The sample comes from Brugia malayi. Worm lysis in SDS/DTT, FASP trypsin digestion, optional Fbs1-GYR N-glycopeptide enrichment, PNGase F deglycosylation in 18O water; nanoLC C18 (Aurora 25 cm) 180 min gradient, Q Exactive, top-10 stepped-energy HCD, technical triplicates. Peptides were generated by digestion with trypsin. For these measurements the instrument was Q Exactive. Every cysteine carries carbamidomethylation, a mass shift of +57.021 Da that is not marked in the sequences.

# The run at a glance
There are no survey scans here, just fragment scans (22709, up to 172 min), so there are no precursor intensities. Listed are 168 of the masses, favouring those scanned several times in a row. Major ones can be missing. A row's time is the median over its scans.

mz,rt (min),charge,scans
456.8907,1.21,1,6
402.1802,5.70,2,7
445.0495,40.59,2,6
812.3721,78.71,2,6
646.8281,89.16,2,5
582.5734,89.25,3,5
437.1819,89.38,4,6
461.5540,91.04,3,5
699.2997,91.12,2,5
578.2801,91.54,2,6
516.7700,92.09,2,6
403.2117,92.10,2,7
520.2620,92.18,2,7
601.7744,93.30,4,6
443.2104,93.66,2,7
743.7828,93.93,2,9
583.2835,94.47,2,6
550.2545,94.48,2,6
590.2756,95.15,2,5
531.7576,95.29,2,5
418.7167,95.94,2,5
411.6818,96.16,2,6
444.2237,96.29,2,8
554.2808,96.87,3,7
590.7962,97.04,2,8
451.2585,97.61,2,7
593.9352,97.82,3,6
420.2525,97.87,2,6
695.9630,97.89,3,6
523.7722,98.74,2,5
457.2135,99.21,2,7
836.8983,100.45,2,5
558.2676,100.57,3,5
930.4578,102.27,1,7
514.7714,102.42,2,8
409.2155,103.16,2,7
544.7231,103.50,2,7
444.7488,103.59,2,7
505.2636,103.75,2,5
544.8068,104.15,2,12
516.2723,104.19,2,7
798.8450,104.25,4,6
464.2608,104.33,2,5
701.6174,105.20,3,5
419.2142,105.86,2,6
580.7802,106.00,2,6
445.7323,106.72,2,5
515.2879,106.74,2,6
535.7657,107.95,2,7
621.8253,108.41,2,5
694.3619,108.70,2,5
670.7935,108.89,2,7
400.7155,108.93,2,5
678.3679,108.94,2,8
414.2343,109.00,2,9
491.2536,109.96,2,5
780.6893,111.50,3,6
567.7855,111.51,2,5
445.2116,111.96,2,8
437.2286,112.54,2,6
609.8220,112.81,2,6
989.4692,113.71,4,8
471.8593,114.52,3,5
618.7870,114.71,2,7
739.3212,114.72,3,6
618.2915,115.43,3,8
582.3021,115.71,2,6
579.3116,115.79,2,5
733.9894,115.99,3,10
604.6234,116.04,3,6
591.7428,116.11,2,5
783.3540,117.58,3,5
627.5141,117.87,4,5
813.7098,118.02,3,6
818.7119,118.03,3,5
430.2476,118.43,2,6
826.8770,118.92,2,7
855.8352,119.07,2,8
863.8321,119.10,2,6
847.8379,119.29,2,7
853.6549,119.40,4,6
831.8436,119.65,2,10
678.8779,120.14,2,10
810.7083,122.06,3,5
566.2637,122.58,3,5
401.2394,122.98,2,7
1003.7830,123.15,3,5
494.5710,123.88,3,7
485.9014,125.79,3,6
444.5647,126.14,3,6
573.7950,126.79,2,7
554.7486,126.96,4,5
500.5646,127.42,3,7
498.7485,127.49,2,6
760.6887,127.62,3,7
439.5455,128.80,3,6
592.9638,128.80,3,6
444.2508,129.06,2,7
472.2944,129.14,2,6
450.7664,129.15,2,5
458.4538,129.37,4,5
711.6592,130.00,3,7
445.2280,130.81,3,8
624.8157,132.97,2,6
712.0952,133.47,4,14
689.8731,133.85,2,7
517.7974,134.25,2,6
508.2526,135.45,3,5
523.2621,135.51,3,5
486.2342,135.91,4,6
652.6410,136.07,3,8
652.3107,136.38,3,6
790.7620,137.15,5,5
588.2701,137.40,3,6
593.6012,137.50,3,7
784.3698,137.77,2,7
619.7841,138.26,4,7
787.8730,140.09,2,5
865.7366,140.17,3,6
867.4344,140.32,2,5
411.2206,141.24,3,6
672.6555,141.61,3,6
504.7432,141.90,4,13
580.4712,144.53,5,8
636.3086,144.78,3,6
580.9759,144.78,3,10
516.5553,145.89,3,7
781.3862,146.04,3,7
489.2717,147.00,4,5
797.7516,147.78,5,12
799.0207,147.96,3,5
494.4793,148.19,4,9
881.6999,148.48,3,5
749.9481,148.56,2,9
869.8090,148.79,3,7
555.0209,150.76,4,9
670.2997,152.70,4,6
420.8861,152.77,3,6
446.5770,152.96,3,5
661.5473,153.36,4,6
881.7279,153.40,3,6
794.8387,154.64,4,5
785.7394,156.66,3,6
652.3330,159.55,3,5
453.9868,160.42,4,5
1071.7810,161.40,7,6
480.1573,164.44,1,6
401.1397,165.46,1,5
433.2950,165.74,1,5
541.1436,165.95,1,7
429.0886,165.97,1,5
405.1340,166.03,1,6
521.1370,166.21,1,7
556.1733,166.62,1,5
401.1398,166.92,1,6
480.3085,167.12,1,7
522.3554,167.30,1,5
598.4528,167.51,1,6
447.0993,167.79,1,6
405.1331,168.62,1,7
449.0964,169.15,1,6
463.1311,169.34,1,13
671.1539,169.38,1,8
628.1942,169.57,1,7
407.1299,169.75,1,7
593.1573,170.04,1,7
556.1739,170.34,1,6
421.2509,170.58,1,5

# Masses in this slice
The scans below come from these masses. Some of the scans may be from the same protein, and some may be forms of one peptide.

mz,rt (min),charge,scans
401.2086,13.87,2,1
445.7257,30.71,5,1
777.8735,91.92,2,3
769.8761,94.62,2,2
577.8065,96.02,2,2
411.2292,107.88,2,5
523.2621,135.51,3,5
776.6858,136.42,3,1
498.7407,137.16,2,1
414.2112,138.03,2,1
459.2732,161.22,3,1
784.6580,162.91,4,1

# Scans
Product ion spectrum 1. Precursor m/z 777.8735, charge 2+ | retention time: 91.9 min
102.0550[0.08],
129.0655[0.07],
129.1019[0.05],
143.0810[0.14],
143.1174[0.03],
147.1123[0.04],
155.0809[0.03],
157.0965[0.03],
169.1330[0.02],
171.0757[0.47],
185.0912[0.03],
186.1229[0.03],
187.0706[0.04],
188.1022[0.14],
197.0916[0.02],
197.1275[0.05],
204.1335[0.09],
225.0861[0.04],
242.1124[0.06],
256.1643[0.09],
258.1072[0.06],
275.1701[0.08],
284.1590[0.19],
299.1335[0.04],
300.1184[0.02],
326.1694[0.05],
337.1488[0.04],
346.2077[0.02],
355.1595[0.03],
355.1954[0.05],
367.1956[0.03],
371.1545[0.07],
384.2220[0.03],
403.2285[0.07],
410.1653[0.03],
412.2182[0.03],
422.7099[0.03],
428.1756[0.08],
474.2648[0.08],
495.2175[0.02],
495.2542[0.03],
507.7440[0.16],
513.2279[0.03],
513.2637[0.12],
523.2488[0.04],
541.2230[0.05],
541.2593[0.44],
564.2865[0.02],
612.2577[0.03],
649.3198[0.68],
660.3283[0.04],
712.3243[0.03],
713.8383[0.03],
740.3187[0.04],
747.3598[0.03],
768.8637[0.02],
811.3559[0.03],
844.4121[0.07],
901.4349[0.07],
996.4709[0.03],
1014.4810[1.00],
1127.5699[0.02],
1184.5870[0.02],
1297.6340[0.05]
Assignments: 147.1123 y1 +K, 204.1335 y2 +G, 275.1701 y3 +A, 346.2077 y4 +A, 403.2285 y5 +G, 474.2648 y6 +A, 660.3283 y8 +GE, 747.3598 y9 +S, 844.4121 y10 +P, 422.7099 y10^2, 901.4349 y11 +G, 1014.4810 y12 +P(ox), 507.7440 y12^2, 1127.5699 y13 +L, 564.2865 y13^2, 1184.5870 y14 +G, 1297.6340 y15 +P(ox), 649.3198 y15^2, 713.8383 y16^2 +E, 129.0655 b2 +AG, 258.1072 b3 +E, 371.1545 b4 +P(ox), 428.1756 b5 +G, 541.2593 b6 +L, 129.1019 y1-18, 186.1229 y2-18, 996.4709 y12-18, 410.1653 b5-18, 523.2488 b6-18, 513.2637 a6, 768.8637 prec-18^2, 143.0810 int. AA, 155.0809 int. GP, 157.0965 int. PS-28, 171.0757 int. P(ox)G, 185.0912 int. PS, 187.0706 int. GE, 242.1124 int. GPS, 284.1590 int. P(ox)GL, 299.1335 int. GPSG, 300.1184 int. GEP(ox), 355.1595 int. P(ox)GPS, 541.2230 int. P(ox)GPSGE, 102.0550 imm E
Putative peptide: AGEP(ox)GLP(ox)GPSGEAGAAGK, fairly confident, 90%

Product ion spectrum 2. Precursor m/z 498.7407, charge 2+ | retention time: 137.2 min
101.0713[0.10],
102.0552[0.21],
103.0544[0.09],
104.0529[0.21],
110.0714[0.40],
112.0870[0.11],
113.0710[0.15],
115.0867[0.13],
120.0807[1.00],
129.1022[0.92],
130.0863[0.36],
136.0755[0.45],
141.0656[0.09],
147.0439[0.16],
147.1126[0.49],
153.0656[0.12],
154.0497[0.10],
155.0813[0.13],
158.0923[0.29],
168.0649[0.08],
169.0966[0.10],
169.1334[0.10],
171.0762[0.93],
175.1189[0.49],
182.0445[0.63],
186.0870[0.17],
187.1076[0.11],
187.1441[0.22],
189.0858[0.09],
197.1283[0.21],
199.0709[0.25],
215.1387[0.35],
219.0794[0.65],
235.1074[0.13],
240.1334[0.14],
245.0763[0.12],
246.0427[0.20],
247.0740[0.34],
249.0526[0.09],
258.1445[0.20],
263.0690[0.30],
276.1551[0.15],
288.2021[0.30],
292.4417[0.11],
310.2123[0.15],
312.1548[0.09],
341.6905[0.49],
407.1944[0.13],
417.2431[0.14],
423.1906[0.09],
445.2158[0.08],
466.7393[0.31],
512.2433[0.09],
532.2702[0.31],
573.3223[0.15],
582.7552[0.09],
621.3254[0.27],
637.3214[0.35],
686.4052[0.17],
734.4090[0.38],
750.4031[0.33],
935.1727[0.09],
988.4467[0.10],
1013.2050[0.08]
Assignments: 147.1126 y1 +K, 276.1551 y2 +E, 407.1944 y3 +M, 621.3254 y5 +TL, 734.4090 y6 +L, 263.0690 b2 +DM(ox), 129.1022 y1-18, 130.0863 y1-17, 258.1445 y2-18, 199.0709 b2-64, 312.1548 b3-64, 466.7393 prec-64^2, 102.0552 imm E, 104.0529 imm M
Putative peptide: DM(ox)LTLMEK, fairly confident, 95%; or DMLTLM(ox)EK, doubtful, 5%

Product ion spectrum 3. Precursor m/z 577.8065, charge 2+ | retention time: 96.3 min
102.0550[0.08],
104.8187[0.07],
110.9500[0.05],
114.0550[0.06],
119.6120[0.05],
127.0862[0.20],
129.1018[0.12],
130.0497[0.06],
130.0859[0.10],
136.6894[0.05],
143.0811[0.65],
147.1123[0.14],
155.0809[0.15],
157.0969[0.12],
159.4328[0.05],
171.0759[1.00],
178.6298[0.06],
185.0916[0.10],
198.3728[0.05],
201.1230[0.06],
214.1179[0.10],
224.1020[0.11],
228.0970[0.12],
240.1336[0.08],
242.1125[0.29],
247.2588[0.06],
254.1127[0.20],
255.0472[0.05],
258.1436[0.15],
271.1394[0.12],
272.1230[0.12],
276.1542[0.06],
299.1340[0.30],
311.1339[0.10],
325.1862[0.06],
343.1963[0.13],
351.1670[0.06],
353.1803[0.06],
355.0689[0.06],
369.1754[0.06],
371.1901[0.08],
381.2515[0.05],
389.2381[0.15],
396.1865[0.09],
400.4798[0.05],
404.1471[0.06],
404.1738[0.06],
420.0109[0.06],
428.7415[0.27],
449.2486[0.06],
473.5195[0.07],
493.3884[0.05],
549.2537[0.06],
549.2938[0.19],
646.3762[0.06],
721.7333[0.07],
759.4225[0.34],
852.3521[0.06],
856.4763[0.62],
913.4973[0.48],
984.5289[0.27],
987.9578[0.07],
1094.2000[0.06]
Assignments: 147.1123 y1 +K, 276.1542 y2 +E, 389.2381 y3 +I, 646.3762 y6 +GTV, 759.4225 y7 +P(ox), 856.4763 y8 +P, 428.7415 y8^2, 913.4973 y9 +G, 984.5289 y10 +A, 549.2938 y11^2 +P(ox), 171.0759 b2 +GP(ox), 242.1125 b3 +A, 299.1340 b4 +G, 396.1865 b5 +P, 129.1018 y1-18, 130.0859 y1-17, 258.1436 y2-18, 224.1020 b3-18, 143.0811 a2, 214.1179 a3, 271.1394 a4, 127.0862 int. GP-28, 155.0809 int. GP, 157.0969 int. P(ox)A-28, 185.0916 int. P(ox)A, 201.1230 int. TV, 254.1127 int. P(ox)GT-18, 272.1230 int. P(ox)GT, 369.1754 int. PP(ox)GT, 371.1901 int. P(ox)GTV, 102.0550 imm E
Putative peptide: GP(ox)AGPP(ox)GTVIEK, fairly confident, 90%

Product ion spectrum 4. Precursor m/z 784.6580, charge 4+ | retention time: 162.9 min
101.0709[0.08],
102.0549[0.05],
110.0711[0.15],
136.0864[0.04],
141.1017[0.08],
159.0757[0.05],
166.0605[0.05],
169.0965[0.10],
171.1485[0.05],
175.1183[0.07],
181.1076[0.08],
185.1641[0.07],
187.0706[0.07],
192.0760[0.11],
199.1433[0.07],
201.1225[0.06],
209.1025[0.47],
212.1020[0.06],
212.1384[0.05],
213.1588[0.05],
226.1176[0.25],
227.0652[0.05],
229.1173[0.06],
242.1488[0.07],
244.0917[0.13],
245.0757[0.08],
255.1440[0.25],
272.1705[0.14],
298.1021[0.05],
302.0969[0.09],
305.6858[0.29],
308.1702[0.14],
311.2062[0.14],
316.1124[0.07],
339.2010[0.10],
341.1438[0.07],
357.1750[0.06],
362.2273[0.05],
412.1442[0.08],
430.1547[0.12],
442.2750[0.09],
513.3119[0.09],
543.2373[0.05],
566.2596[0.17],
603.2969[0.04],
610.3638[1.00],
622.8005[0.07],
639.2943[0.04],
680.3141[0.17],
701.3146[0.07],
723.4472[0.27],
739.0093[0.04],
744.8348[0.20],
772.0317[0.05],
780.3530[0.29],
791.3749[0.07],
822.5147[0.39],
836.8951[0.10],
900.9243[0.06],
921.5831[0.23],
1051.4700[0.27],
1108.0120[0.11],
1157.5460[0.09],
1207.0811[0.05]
Assignments: 175.1183 y1 +R, 272.1705 y2 +P, 442.2750 y4 +GL, 513.3119 y5 +A, 610.3638 y6 +P, 305.6858 y6^2, 723.4472 y7 +I, 362.2273 y7^2, 822.5147 y8 +V, 921.5831 y9 +V, 209.1025 b2 +AH, 308.1702 b3 +V, 603.2969 b6 +TGH, 791.3749 b8 +TS, 566.2596 b11^2 +PNE, 622.8005 b12^2 +L, 680.3141 b13^2 +D, 744.8348 b14^2 +E, 780.3530 b15^2 +A, 836.8951 b16^2 +L, 900.9243 b17^2 +Q, 639.2943 b18^3 +D, 1051.4700 b20^2 +AD, 701.3146 b20^3, 1108.0120 b21^2 +I, 739.0093 b21^3, 1157.5460 b22^2 +V, 772.0317 b22^3, 1207.0811 b23^2 +V, 255.1440 y2-17, 181.1076 a2, 141.1017 int. PA-28, 159.0757 int. TG, 169.0965 int. PA, 171.1485 int. VV-28, 185.1641 int. IV-28, 187.0706 int. DA, 199.1433 int. VV, 201.1225 int. VT, 212.1020 int. PN, 213.1588 int. IV, 226.1176 int. PAG, 227.0652 int. DE-18, 229.1173 int. LD, 242.1488 int. LQ, 244.0917 int. NE, 245.0757 int. DE, 298.1021 int. DEA-18, 302.0969 int. DAD, 316.1124 int. DEA, 339.2010 int. IPAG, 341.1438 int. PNE, 357.1750 int. NEL, 430.1547 int. QDAD, 101.0709 imm Q, 102.0549 imm E, 110.0711 imm H
Putative peptide: AHVTGHTSPNELDEALQDADIVVIPAGLPR, confident, 99%

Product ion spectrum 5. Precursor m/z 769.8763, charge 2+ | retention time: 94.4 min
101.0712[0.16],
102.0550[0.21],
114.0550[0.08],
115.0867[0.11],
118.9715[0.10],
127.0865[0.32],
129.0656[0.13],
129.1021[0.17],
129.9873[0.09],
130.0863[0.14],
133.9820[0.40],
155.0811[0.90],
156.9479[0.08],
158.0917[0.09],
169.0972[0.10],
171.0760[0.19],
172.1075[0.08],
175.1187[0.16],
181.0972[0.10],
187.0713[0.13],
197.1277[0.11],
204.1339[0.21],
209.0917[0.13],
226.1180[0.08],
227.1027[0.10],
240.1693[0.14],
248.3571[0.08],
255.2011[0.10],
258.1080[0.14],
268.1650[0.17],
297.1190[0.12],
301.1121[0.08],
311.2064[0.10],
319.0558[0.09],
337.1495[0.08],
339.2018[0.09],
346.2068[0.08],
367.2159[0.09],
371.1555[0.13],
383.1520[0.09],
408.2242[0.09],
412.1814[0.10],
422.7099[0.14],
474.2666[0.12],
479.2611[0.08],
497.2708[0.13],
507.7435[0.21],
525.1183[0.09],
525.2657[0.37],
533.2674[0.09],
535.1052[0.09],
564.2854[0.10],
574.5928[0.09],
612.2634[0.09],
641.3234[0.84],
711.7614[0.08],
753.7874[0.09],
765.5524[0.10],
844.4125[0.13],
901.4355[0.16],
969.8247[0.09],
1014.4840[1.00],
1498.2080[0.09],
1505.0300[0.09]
Relative to scan 1, the neutral mass is about 15.99 Da lighter. Shared peaks include scan 1's y4, y6, y10, y10^2, y11, y12, y12^2 and y13^2. Shifted by that mass, divided by the ion's charge: scan 1's b5 to 412.1814, b6 to 525.2657, y15^2 to 641.3234.
Assignments: 204.1339 y2 +GK, 346.2068 y4 +AA, 474.2666 y6 +AG, 844.4125 y10, 422.7099 y10^2, 901.4355 y11 +G, 1014.4840 y12 +P(ox), 507.7435 y12^2, 564.2854 y13^2 +L, 641.3234 y15^2 +PG, 129.0656 b2 +AG, 258.1080 b3 +E, 412.1814 b5 +PG, 525.2657 b6 +L, 129.1021 y1-18, 130.0863 y1-17, 337.1495 b4-18, 101.0712 a2, 497.2708 a6, 268.1650 int. PGL, 371.1555 int. PSGE, 102.0550 imm E
Putative peptide: AGEPGLP(ox)GPSGEAGAAGK, fairly confident, 90%

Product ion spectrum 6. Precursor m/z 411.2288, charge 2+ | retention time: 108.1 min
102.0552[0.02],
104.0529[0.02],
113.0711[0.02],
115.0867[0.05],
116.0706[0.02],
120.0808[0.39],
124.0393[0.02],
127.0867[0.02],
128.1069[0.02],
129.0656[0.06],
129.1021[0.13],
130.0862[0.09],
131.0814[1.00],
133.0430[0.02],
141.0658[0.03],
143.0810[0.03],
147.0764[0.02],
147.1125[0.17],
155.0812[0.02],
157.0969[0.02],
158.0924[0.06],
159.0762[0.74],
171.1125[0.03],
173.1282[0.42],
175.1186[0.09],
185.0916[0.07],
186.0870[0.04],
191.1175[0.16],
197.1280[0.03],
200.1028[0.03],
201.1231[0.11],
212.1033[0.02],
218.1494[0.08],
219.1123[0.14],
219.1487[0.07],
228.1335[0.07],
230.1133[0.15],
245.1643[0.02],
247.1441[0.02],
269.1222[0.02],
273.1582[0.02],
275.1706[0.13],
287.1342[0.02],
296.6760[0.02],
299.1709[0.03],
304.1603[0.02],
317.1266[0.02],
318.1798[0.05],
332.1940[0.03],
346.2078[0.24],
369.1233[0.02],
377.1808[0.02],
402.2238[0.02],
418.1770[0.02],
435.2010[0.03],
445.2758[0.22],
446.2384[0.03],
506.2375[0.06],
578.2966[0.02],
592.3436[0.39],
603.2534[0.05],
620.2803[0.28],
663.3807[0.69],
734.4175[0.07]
Assignments: 147.1125 y1 +K, 218.1494 y2 +A, 275.1706 y3 +G, 346.2078 y4 +A, 445.2758 y5 +V, 592.3436 y6 +F, 296.6760 y6^2, 663.3807 y7 +A, 332.1940 y7^2, 734.4175 y8 +A, 159.0762 b2 +SA, 230.1133 b3 +A, 377.1808 b4 +F, 129.1021 y1-18, 130.0862 y1-17, 201.1231 y2-17, 141.0658 b2-18, 212.1033 b3-18, 131.0814 a2, 402.2238 prec-18^2, 115.0867 int. AA-28, 129.0656 int. AG, 143.0810 int. AA, 171.1125 int. VA, 191.1175 int. AF-28, 200.1028 int. AGA, 219.1123 int. AF, 219.1487 int. FV-28, 228.1335 int. VAG, 247.1441 int. FV, 299.1709 int. VAGA, 318.1798 int. AFV, 120.0808 imm F
Putative peptide: SAAFVAGAK, confident, 99%

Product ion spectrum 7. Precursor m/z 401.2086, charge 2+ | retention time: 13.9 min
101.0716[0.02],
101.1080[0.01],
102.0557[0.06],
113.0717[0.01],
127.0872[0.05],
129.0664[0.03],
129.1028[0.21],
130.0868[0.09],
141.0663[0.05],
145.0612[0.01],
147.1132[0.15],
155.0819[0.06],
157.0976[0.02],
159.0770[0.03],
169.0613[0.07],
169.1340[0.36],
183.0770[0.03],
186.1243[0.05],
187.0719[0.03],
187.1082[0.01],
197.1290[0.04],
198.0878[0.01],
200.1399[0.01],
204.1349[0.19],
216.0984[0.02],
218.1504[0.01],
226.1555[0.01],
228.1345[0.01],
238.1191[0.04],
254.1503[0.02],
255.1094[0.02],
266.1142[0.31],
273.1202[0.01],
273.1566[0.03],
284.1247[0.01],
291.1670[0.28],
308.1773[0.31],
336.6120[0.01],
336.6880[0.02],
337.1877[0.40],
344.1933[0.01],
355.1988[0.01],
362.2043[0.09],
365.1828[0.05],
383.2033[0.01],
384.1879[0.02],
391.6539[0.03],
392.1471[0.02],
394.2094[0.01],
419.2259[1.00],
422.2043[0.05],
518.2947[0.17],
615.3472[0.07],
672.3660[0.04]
Assignments: 147.1132 y1 +K, 204.1349 y2 +G, 291.1670 y3 +S, 362.2043 y4 +A, 419.2259 y5 +G, 518.2947 y6 +V, 615.3472 y7 +P, 308.1773 y7^2, 672.3660 y8 +G, 336.6880 y8^2, 187.0719 b2 +EG, 284.1247 b3 +P, 129.1028 y1-18, 130.0868 y1-17, 186.1243 y2-18, 187.1082 y2-17, 273.1566 y3-18, 344.1933 y4-18, 169.0613 b2-18, 266.1142 b3-18, 365.1828 b4-18, 422.2043 b5-18, 102.0557 a1, 159.0770 a2, 101.0716 int. GA-28, 127.0872 int. GP-28, 129.0664 int. GA, 145.0612 int. SG, 155.0819 int. GP, 157.0976 int. VG, 169.1340 int. PV-28, 197.1290 int. PV, 198.0878 int. GAS-18, 216.0984 int. GAS, 228.1345 int. VGA, 254.1503 int. GPV, 273.1202 int. GASG, 101.1080 imm K
Putative peptide: EGPVGASGK, confident, 99%

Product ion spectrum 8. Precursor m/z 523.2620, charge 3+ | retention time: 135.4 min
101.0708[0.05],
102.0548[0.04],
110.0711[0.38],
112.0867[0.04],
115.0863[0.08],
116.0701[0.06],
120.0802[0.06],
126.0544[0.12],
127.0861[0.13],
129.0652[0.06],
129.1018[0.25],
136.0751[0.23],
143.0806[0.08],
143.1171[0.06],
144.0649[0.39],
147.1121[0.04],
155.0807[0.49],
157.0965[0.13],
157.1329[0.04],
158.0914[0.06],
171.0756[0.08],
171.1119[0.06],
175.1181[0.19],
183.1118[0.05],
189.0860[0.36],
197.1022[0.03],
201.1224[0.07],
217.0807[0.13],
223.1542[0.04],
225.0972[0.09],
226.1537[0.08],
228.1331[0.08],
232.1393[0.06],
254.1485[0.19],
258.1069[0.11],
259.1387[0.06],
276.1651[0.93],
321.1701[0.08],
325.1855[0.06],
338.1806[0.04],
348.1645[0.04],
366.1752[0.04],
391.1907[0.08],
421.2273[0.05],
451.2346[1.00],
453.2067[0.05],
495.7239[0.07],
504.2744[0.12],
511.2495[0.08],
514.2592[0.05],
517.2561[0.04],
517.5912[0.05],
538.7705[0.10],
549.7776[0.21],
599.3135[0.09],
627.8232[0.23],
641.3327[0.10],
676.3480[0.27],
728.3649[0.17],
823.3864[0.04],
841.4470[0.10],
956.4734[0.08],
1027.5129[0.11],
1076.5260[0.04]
Assignments: 175.1181 y1 +R, 276.1651 y2 +T, 391.1907 y3 +D, 504.2744 y4 +I, 641.3327 y5 +H, 321.1701 y5^2, 728.3649 y6 +S, 841.4470 y7 +L, 421.2273 y7^2, 956.4734 y8 +D, 1027.5129 y9 +A, 514.2592 y9^2, 549.7776 y10^2 +A, 599.3135 y11^2 +V, 627.8232 y12^2 +G, 676.3480 y13^2 +P, 451.2346 y13^3, 217.0807 b2 +DT, 158.0914 y1-17, 259.1387 y2-17, 189.0860 a2, 517.2561 prec-18^3, 115.0863 int. AA-28, 127.0861 int. PG-28, 129.1018 int. GV-28, 143.0806 int. AA, 143.1171 int. VA-28, 155.0807 int. PG, 157.0965 int. GV, 171.1119 int. VA, 183.1118 int. LS-18, 197.1022 int. SH-28, 201.1224 int. LS, 225.0972 int. SH, 228.1331 int. GVA, 254.1485 int. PGV, 258.1069 int. AAD, 325.1855 int. PGVA, 338.1806 int. LSH, 366.1752 int. HID, 453.2067 int. DLSH, 511.2495 int. PGVAAD, 110.0711 imm H, 112.0867 imm R-17, 517.5912 prec-18^3 13C
Putative peptide: DTPGVAADLSHIDTR, confident, 99%

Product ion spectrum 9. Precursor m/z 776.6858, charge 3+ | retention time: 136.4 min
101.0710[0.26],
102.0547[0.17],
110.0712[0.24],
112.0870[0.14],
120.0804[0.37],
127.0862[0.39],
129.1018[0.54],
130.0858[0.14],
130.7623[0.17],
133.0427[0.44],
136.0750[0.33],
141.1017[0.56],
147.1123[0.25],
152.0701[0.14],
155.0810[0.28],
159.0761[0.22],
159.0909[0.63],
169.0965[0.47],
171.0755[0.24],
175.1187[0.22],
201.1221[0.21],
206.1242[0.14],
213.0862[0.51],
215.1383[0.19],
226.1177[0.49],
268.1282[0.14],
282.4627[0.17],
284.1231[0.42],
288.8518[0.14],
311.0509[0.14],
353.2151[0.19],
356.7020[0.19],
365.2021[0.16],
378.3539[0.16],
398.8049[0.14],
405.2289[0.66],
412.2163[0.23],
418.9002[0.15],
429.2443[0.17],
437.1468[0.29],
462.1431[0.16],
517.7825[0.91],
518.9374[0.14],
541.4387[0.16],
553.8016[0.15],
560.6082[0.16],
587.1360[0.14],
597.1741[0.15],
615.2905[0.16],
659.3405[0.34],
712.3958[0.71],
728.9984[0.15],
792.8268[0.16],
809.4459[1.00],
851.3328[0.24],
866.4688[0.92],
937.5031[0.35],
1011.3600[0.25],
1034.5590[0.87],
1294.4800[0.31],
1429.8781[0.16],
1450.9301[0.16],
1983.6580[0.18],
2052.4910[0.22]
Assignments: 147.1123 y1 +K, 429.2443 y4 +QGP, 712.3958 y7 +P(ox)GI, 356.7020 y7^2, 809.4459 y8 +P, 405.2289 y8^2, 866.4688 y9 +G, 937.5031 y10 +A, 1034.5590 y11 +P, 517.7825 y11^2, 659.3405 y14^2 +PDA, 851.3328 b6, 1011.3600 b7 +C, 1294.4800 b10 +PDA, 129.1018 y1-18, 130.0858 y1-17, 412.2163 y4-17, 201.1221 a2, 127.0862 int. GP-28, 141.1017 int. AP-28, 155.0810 int. GP, 169.0965 int. AP, 171.0755 int. P(ox)G, 213.0862 int. PD, 226.1177 int. PAG, 268.1282 int. GPP(ox), 284.1231 int. PDA, 437.1468 int. CFE, 462.1431 int. DWC, 597.1741 int. CFEC, 101.0710 imm Q, 102.0547 imm E, 120.0804 imm F, 133.0427 imm C(cam), 159.0909 imm W
Putative peptide: IDWCFECPDAPAGPP(ox)GIQGPK, tentative, 40%; or another sequence or form, tentative, 60%

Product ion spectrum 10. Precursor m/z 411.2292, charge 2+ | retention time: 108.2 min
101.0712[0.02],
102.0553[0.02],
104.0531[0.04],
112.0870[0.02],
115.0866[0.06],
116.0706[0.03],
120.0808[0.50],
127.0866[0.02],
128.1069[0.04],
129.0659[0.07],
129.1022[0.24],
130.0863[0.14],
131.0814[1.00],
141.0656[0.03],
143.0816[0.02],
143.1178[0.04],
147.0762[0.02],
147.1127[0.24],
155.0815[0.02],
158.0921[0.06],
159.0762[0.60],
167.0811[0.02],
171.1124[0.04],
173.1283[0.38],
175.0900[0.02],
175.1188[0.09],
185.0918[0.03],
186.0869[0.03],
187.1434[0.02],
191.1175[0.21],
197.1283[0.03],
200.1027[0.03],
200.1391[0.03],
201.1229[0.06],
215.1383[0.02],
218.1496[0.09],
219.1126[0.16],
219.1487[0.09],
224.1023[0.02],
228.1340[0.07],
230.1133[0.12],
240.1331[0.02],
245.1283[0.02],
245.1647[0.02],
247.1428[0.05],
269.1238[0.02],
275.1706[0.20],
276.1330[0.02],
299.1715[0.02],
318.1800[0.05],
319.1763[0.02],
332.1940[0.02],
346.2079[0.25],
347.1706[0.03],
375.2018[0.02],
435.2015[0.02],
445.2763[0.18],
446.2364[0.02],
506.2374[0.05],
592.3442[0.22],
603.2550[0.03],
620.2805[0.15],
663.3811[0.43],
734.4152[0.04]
Same precursor as scan 6 and at about the same time. Recurring here: that scan's y2, y3, y4, y5, y6, y7, y7^2 and y8.
Assignments: 147.1127 y1 +K, 218.1496 y2 +A, 275.1706 y3 +G, 346.2079 y4 +A, 445.2763 y5 +V, 592.3442 y6 +F, 663.3811 y7 +A, 332.1940 y7^2, 734.4152 y8 +A, 159.0762 b2 +SA, 230.1133 b3 +A, 129.1022 y1-18, 130.0863 y1-17, 200.1391 y2-18, 201.1229 y2-17, 141.0656 b2-18, 131.0814 a2, 101.0712 int. AG-28, 115.0866 int. AA-28, 129.0659 int. AG, 143.0816 int. AA, 143.1178 int. VA-28, 171.1124 int. VA, 191.1175 int. AF-28, 200.1027 int. AGA, 219.1126 int. AF, 219.1487 int. FV-28, 228.1340 int. VAG, 247.1428 int. FV, 299.1715 int. VAGA, 318.1800 int. AFV, 375.2018 int. FVAG, 120.0808 imm F
Putative peptide: SAAFVAGAK, confident, 99%

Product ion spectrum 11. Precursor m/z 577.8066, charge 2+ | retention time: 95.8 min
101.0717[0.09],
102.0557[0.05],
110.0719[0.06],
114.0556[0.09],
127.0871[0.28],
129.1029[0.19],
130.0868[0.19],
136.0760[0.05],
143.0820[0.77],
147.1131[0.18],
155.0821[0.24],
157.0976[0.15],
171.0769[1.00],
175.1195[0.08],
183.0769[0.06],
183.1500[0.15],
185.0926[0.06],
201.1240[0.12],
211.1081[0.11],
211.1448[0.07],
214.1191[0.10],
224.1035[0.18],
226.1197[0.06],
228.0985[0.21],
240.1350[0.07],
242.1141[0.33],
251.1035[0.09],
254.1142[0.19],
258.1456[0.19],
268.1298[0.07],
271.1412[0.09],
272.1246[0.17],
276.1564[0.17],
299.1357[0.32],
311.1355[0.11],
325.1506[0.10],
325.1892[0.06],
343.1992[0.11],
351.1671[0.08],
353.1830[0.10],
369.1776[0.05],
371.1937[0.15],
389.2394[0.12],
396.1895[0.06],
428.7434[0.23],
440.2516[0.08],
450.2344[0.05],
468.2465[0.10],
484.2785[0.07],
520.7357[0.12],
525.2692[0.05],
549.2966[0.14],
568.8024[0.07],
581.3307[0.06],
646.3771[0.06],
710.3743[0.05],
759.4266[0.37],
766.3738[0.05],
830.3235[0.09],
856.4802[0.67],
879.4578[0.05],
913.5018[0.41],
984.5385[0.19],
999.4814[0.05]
The same precursor as scan 3. Recurring here: scan 3's y3, y6, y7, y8, y8^2, y9, y10 and y11^2.
Assignments: 147.1131 y1 +K, 276.1564 y2 +E, 389.2394 y3 +I, 646.3771 y6 +GTV, 759.4266 y7 +P(ox), 856.4802 y8 +P, 428.7434 y8^2, 913.5018 y9 +G, 984.5385 y10 +A, 549.2966 y11^2 +P(ox), 171.0769 b2 +GP(ox), 242.1141 b3 +A, 299.1357 b4 +G, 396.1895 b5 +P, 766.3738 b9, 879.4578 b10 +I, 129.1029 y1-18, 130.0868 y1-17, 258.1456 y2-18, 224.1035 b3-18, 143.0820 a2, 214.1191 a3, 271.1412 a4, 568.8024 prec-18^2, 127.0871 int. GP-28, 155.0821 int. GP, 157.0976 int. P(ox)A-28, 185.0926 int. P(ox)A, 201.1240 int. TV, 211.1081 int. PP(ox), 226.1197 int. AGP, 254.1142 int. P(ox)GT-18, 268.1298 int. GPP(ox), 272.1246 int. P(ox)GT, 325.1506 int. GPP(ox)G, 369.1776 int. PP(ox)GT, 371.1937 int. P(ox)GTV, 468.2465 int. PP(ox)GTV, 484.2785 int. P(ox)GTVI, 581.3307 int. PP(ox)GTVI, 102.0557 imm E
Putative peptide: GP(ox)AGPP(ox)GTVIEK, fairly confident, 90%

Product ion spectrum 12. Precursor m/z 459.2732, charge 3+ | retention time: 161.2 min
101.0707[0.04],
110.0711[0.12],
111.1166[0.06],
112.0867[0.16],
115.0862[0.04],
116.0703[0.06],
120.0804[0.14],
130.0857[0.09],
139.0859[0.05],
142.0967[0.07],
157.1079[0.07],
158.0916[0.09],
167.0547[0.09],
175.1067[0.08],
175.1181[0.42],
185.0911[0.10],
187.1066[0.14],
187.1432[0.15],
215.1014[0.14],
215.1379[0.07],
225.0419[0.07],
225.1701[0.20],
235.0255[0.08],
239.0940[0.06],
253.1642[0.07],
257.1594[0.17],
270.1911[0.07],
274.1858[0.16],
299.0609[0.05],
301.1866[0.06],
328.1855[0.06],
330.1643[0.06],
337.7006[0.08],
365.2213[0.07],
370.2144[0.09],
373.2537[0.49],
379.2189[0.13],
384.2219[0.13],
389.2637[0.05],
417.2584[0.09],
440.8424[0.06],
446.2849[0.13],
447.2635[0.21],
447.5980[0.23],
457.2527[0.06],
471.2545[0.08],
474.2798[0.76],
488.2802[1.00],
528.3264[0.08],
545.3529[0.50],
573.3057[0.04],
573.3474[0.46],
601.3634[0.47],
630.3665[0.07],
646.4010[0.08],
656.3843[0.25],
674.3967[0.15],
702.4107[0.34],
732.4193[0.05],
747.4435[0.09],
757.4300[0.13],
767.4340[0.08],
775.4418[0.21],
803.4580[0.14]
Assignments: 175.1181 y1 +R, 274.1858 y2 +V, 373.2537 y3 +V, 488.2802 y4 +D, 601.3634 y5 +L, 301.1866 y5^2, 702.4107 y6 +T, 803.4580 y7 +T, 270.1911 b2 +RI, 417.2584 b3 +F, 474.2798 b4 +G, 573.3474 b5 +V, 674.3967 b6 +T, 337.7006 b6^2, 775.4418 b7 +T, 157.1079 y1-18, 158.0916 y1-17, 257.1594 y2-17, 471.2545 y4-17, 253.1642 b2-17, 457.2527 b4-17, 656.3843 b6-18, 757.4300 b7-18, 379.2189 b7-18^2, 389.2637 a3, 446.2849 a4, 545.3529 a5, 646.4010 a6, 747.4435 a7, 187.1066 int. DV-28, 187.1432 int. TL-28, 215.1014 int. DV, 215.1379 int. TL, 328.1855 int. LDV, 330.1643 int. TLD, 112.0867 imm R-17, 120.0804 imm F
Putative peptide: RIFGVTTLDVVR, confident, 99%

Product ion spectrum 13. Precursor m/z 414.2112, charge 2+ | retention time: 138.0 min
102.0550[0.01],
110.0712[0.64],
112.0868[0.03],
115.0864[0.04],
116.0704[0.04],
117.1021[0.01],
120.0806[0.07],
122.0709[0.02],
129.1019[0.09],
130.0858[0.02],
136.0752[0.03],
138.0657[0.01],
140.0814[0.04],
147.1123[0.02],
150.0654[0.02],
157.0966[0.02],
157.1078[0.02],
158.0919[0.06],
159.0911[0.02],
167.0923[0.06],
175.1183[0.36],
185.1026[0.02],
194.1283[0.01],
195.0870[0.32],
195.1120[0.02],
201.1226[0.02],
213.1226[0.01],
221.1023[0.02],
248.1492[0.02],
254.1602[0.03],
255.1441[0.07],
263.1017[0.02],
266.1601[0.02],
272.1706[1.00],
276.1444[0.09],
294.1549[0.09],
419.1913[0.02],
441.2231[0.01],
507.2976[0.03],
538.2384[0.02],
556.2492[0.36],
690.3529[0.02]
Assignments: 175.1183 y1 +R, 272.1706 y2 +P, 690.3529 y6, 195.0870 b2 +HG, 294.1549 b3 +V, 441.2231 b4 +F, 556.2492 b5 +D, 157.1078 y1-18, 158.0919 y1-17, 254.1602 y2-18, 255.1441 y2-17, 276.1444 b3-18, 538.2384 b5-18, 167.0923 a2, 266.1601 a3, 129.1019 int. GV-28, 157.0966 int. GV, 263.1017 int. FD, 419.1913 int. GVFD, 110.0712 imm H, 112.0868 imm R-17, 120.0806 imm F
Putative peptide: HGVFDPR, confident, 99%

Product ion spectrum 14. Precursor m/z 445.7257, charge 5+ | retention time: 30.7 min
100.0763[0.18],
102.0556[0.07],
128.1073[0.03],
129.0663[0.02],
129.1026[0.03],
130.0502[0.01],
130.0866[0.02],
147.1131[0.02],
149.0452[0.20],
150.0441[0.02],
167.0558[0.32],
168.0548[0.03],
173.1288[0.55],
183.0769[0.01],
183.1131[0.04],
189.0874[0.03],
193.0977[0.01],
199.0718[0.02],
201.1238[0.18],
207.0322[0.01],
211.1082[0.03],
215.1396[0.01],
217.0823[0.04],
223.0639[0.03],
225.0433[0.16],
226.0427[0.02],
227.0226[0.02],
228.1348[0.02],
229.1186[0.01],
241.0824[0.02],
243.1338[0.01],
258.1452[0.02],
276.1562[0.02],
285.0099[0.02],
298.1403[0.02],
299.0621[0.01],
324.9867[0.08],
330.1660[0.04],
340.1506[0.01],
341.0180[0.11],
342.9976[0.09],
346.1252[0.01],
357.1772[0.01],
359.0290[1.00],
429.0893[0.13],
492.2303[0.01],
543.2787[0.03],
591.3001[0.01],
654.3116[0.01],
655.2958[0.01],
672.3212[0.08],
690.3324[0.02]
Assignments: nothing assigned
Putative peptide: unknown

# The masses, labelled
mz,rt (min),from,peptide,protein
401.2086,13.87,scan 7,EGPVGASGK,Bm5663 (A0A0J9YA43)
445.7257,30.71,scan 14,unknown,-
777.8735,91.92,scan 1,AGEP(ox)GLP(ox)GPSGEAGAAGK,Bm5663 (A0A0J9YA43)
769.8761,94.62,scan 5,AGEPGLP(ox)GPSGEAGAAGK,Bm5663 (A0A0J9YA43)
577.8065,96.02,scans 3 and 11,GP(ox)AGPP(ox)GTVIEK,Bm5663 (A0A0J9YA43)
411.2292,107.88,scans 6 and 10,SAAFVAGAK,bma-mdh-2
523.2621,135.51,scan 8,DTPGVAADLSHIDTR,bma-mdh-2
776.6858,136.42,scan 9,IDWCFECPDAPAGPP(ox)GIQGPK (only a guess),"Bm5663 (A0A0J9YA43), if the peptide is right"
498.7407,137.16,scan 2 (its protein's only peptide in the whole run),DM(ox)LTLMEK (site uncertain),Bm10677 (A0A0J9Y055) (rests on one peptide)
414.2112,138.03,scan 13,HGVFDPR,bma-mdh-2
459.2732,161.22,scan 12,RIFGVTTLDVVR,bma-mdh-2
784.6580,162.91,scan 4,AHVTGHTSPNELDEALQDADIVVIPAGLPR,bma-mdh-2

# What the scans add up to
- Scans 1, 3, 5, 7 and 11: 3 peptides of Bm5663 (Bm5663, A0A0J9YA43). These scans cover residues 211-249 of its 301 residues. Scan 9 may belong here too.
- Scans 4, 6, 8, 10, 12 and 13: 5 peptides of Malate dehydrogenase (bma-mdh-2, A0A0H5SP26). These scans cover residues 102-146 and 200-227 of its 378 residues.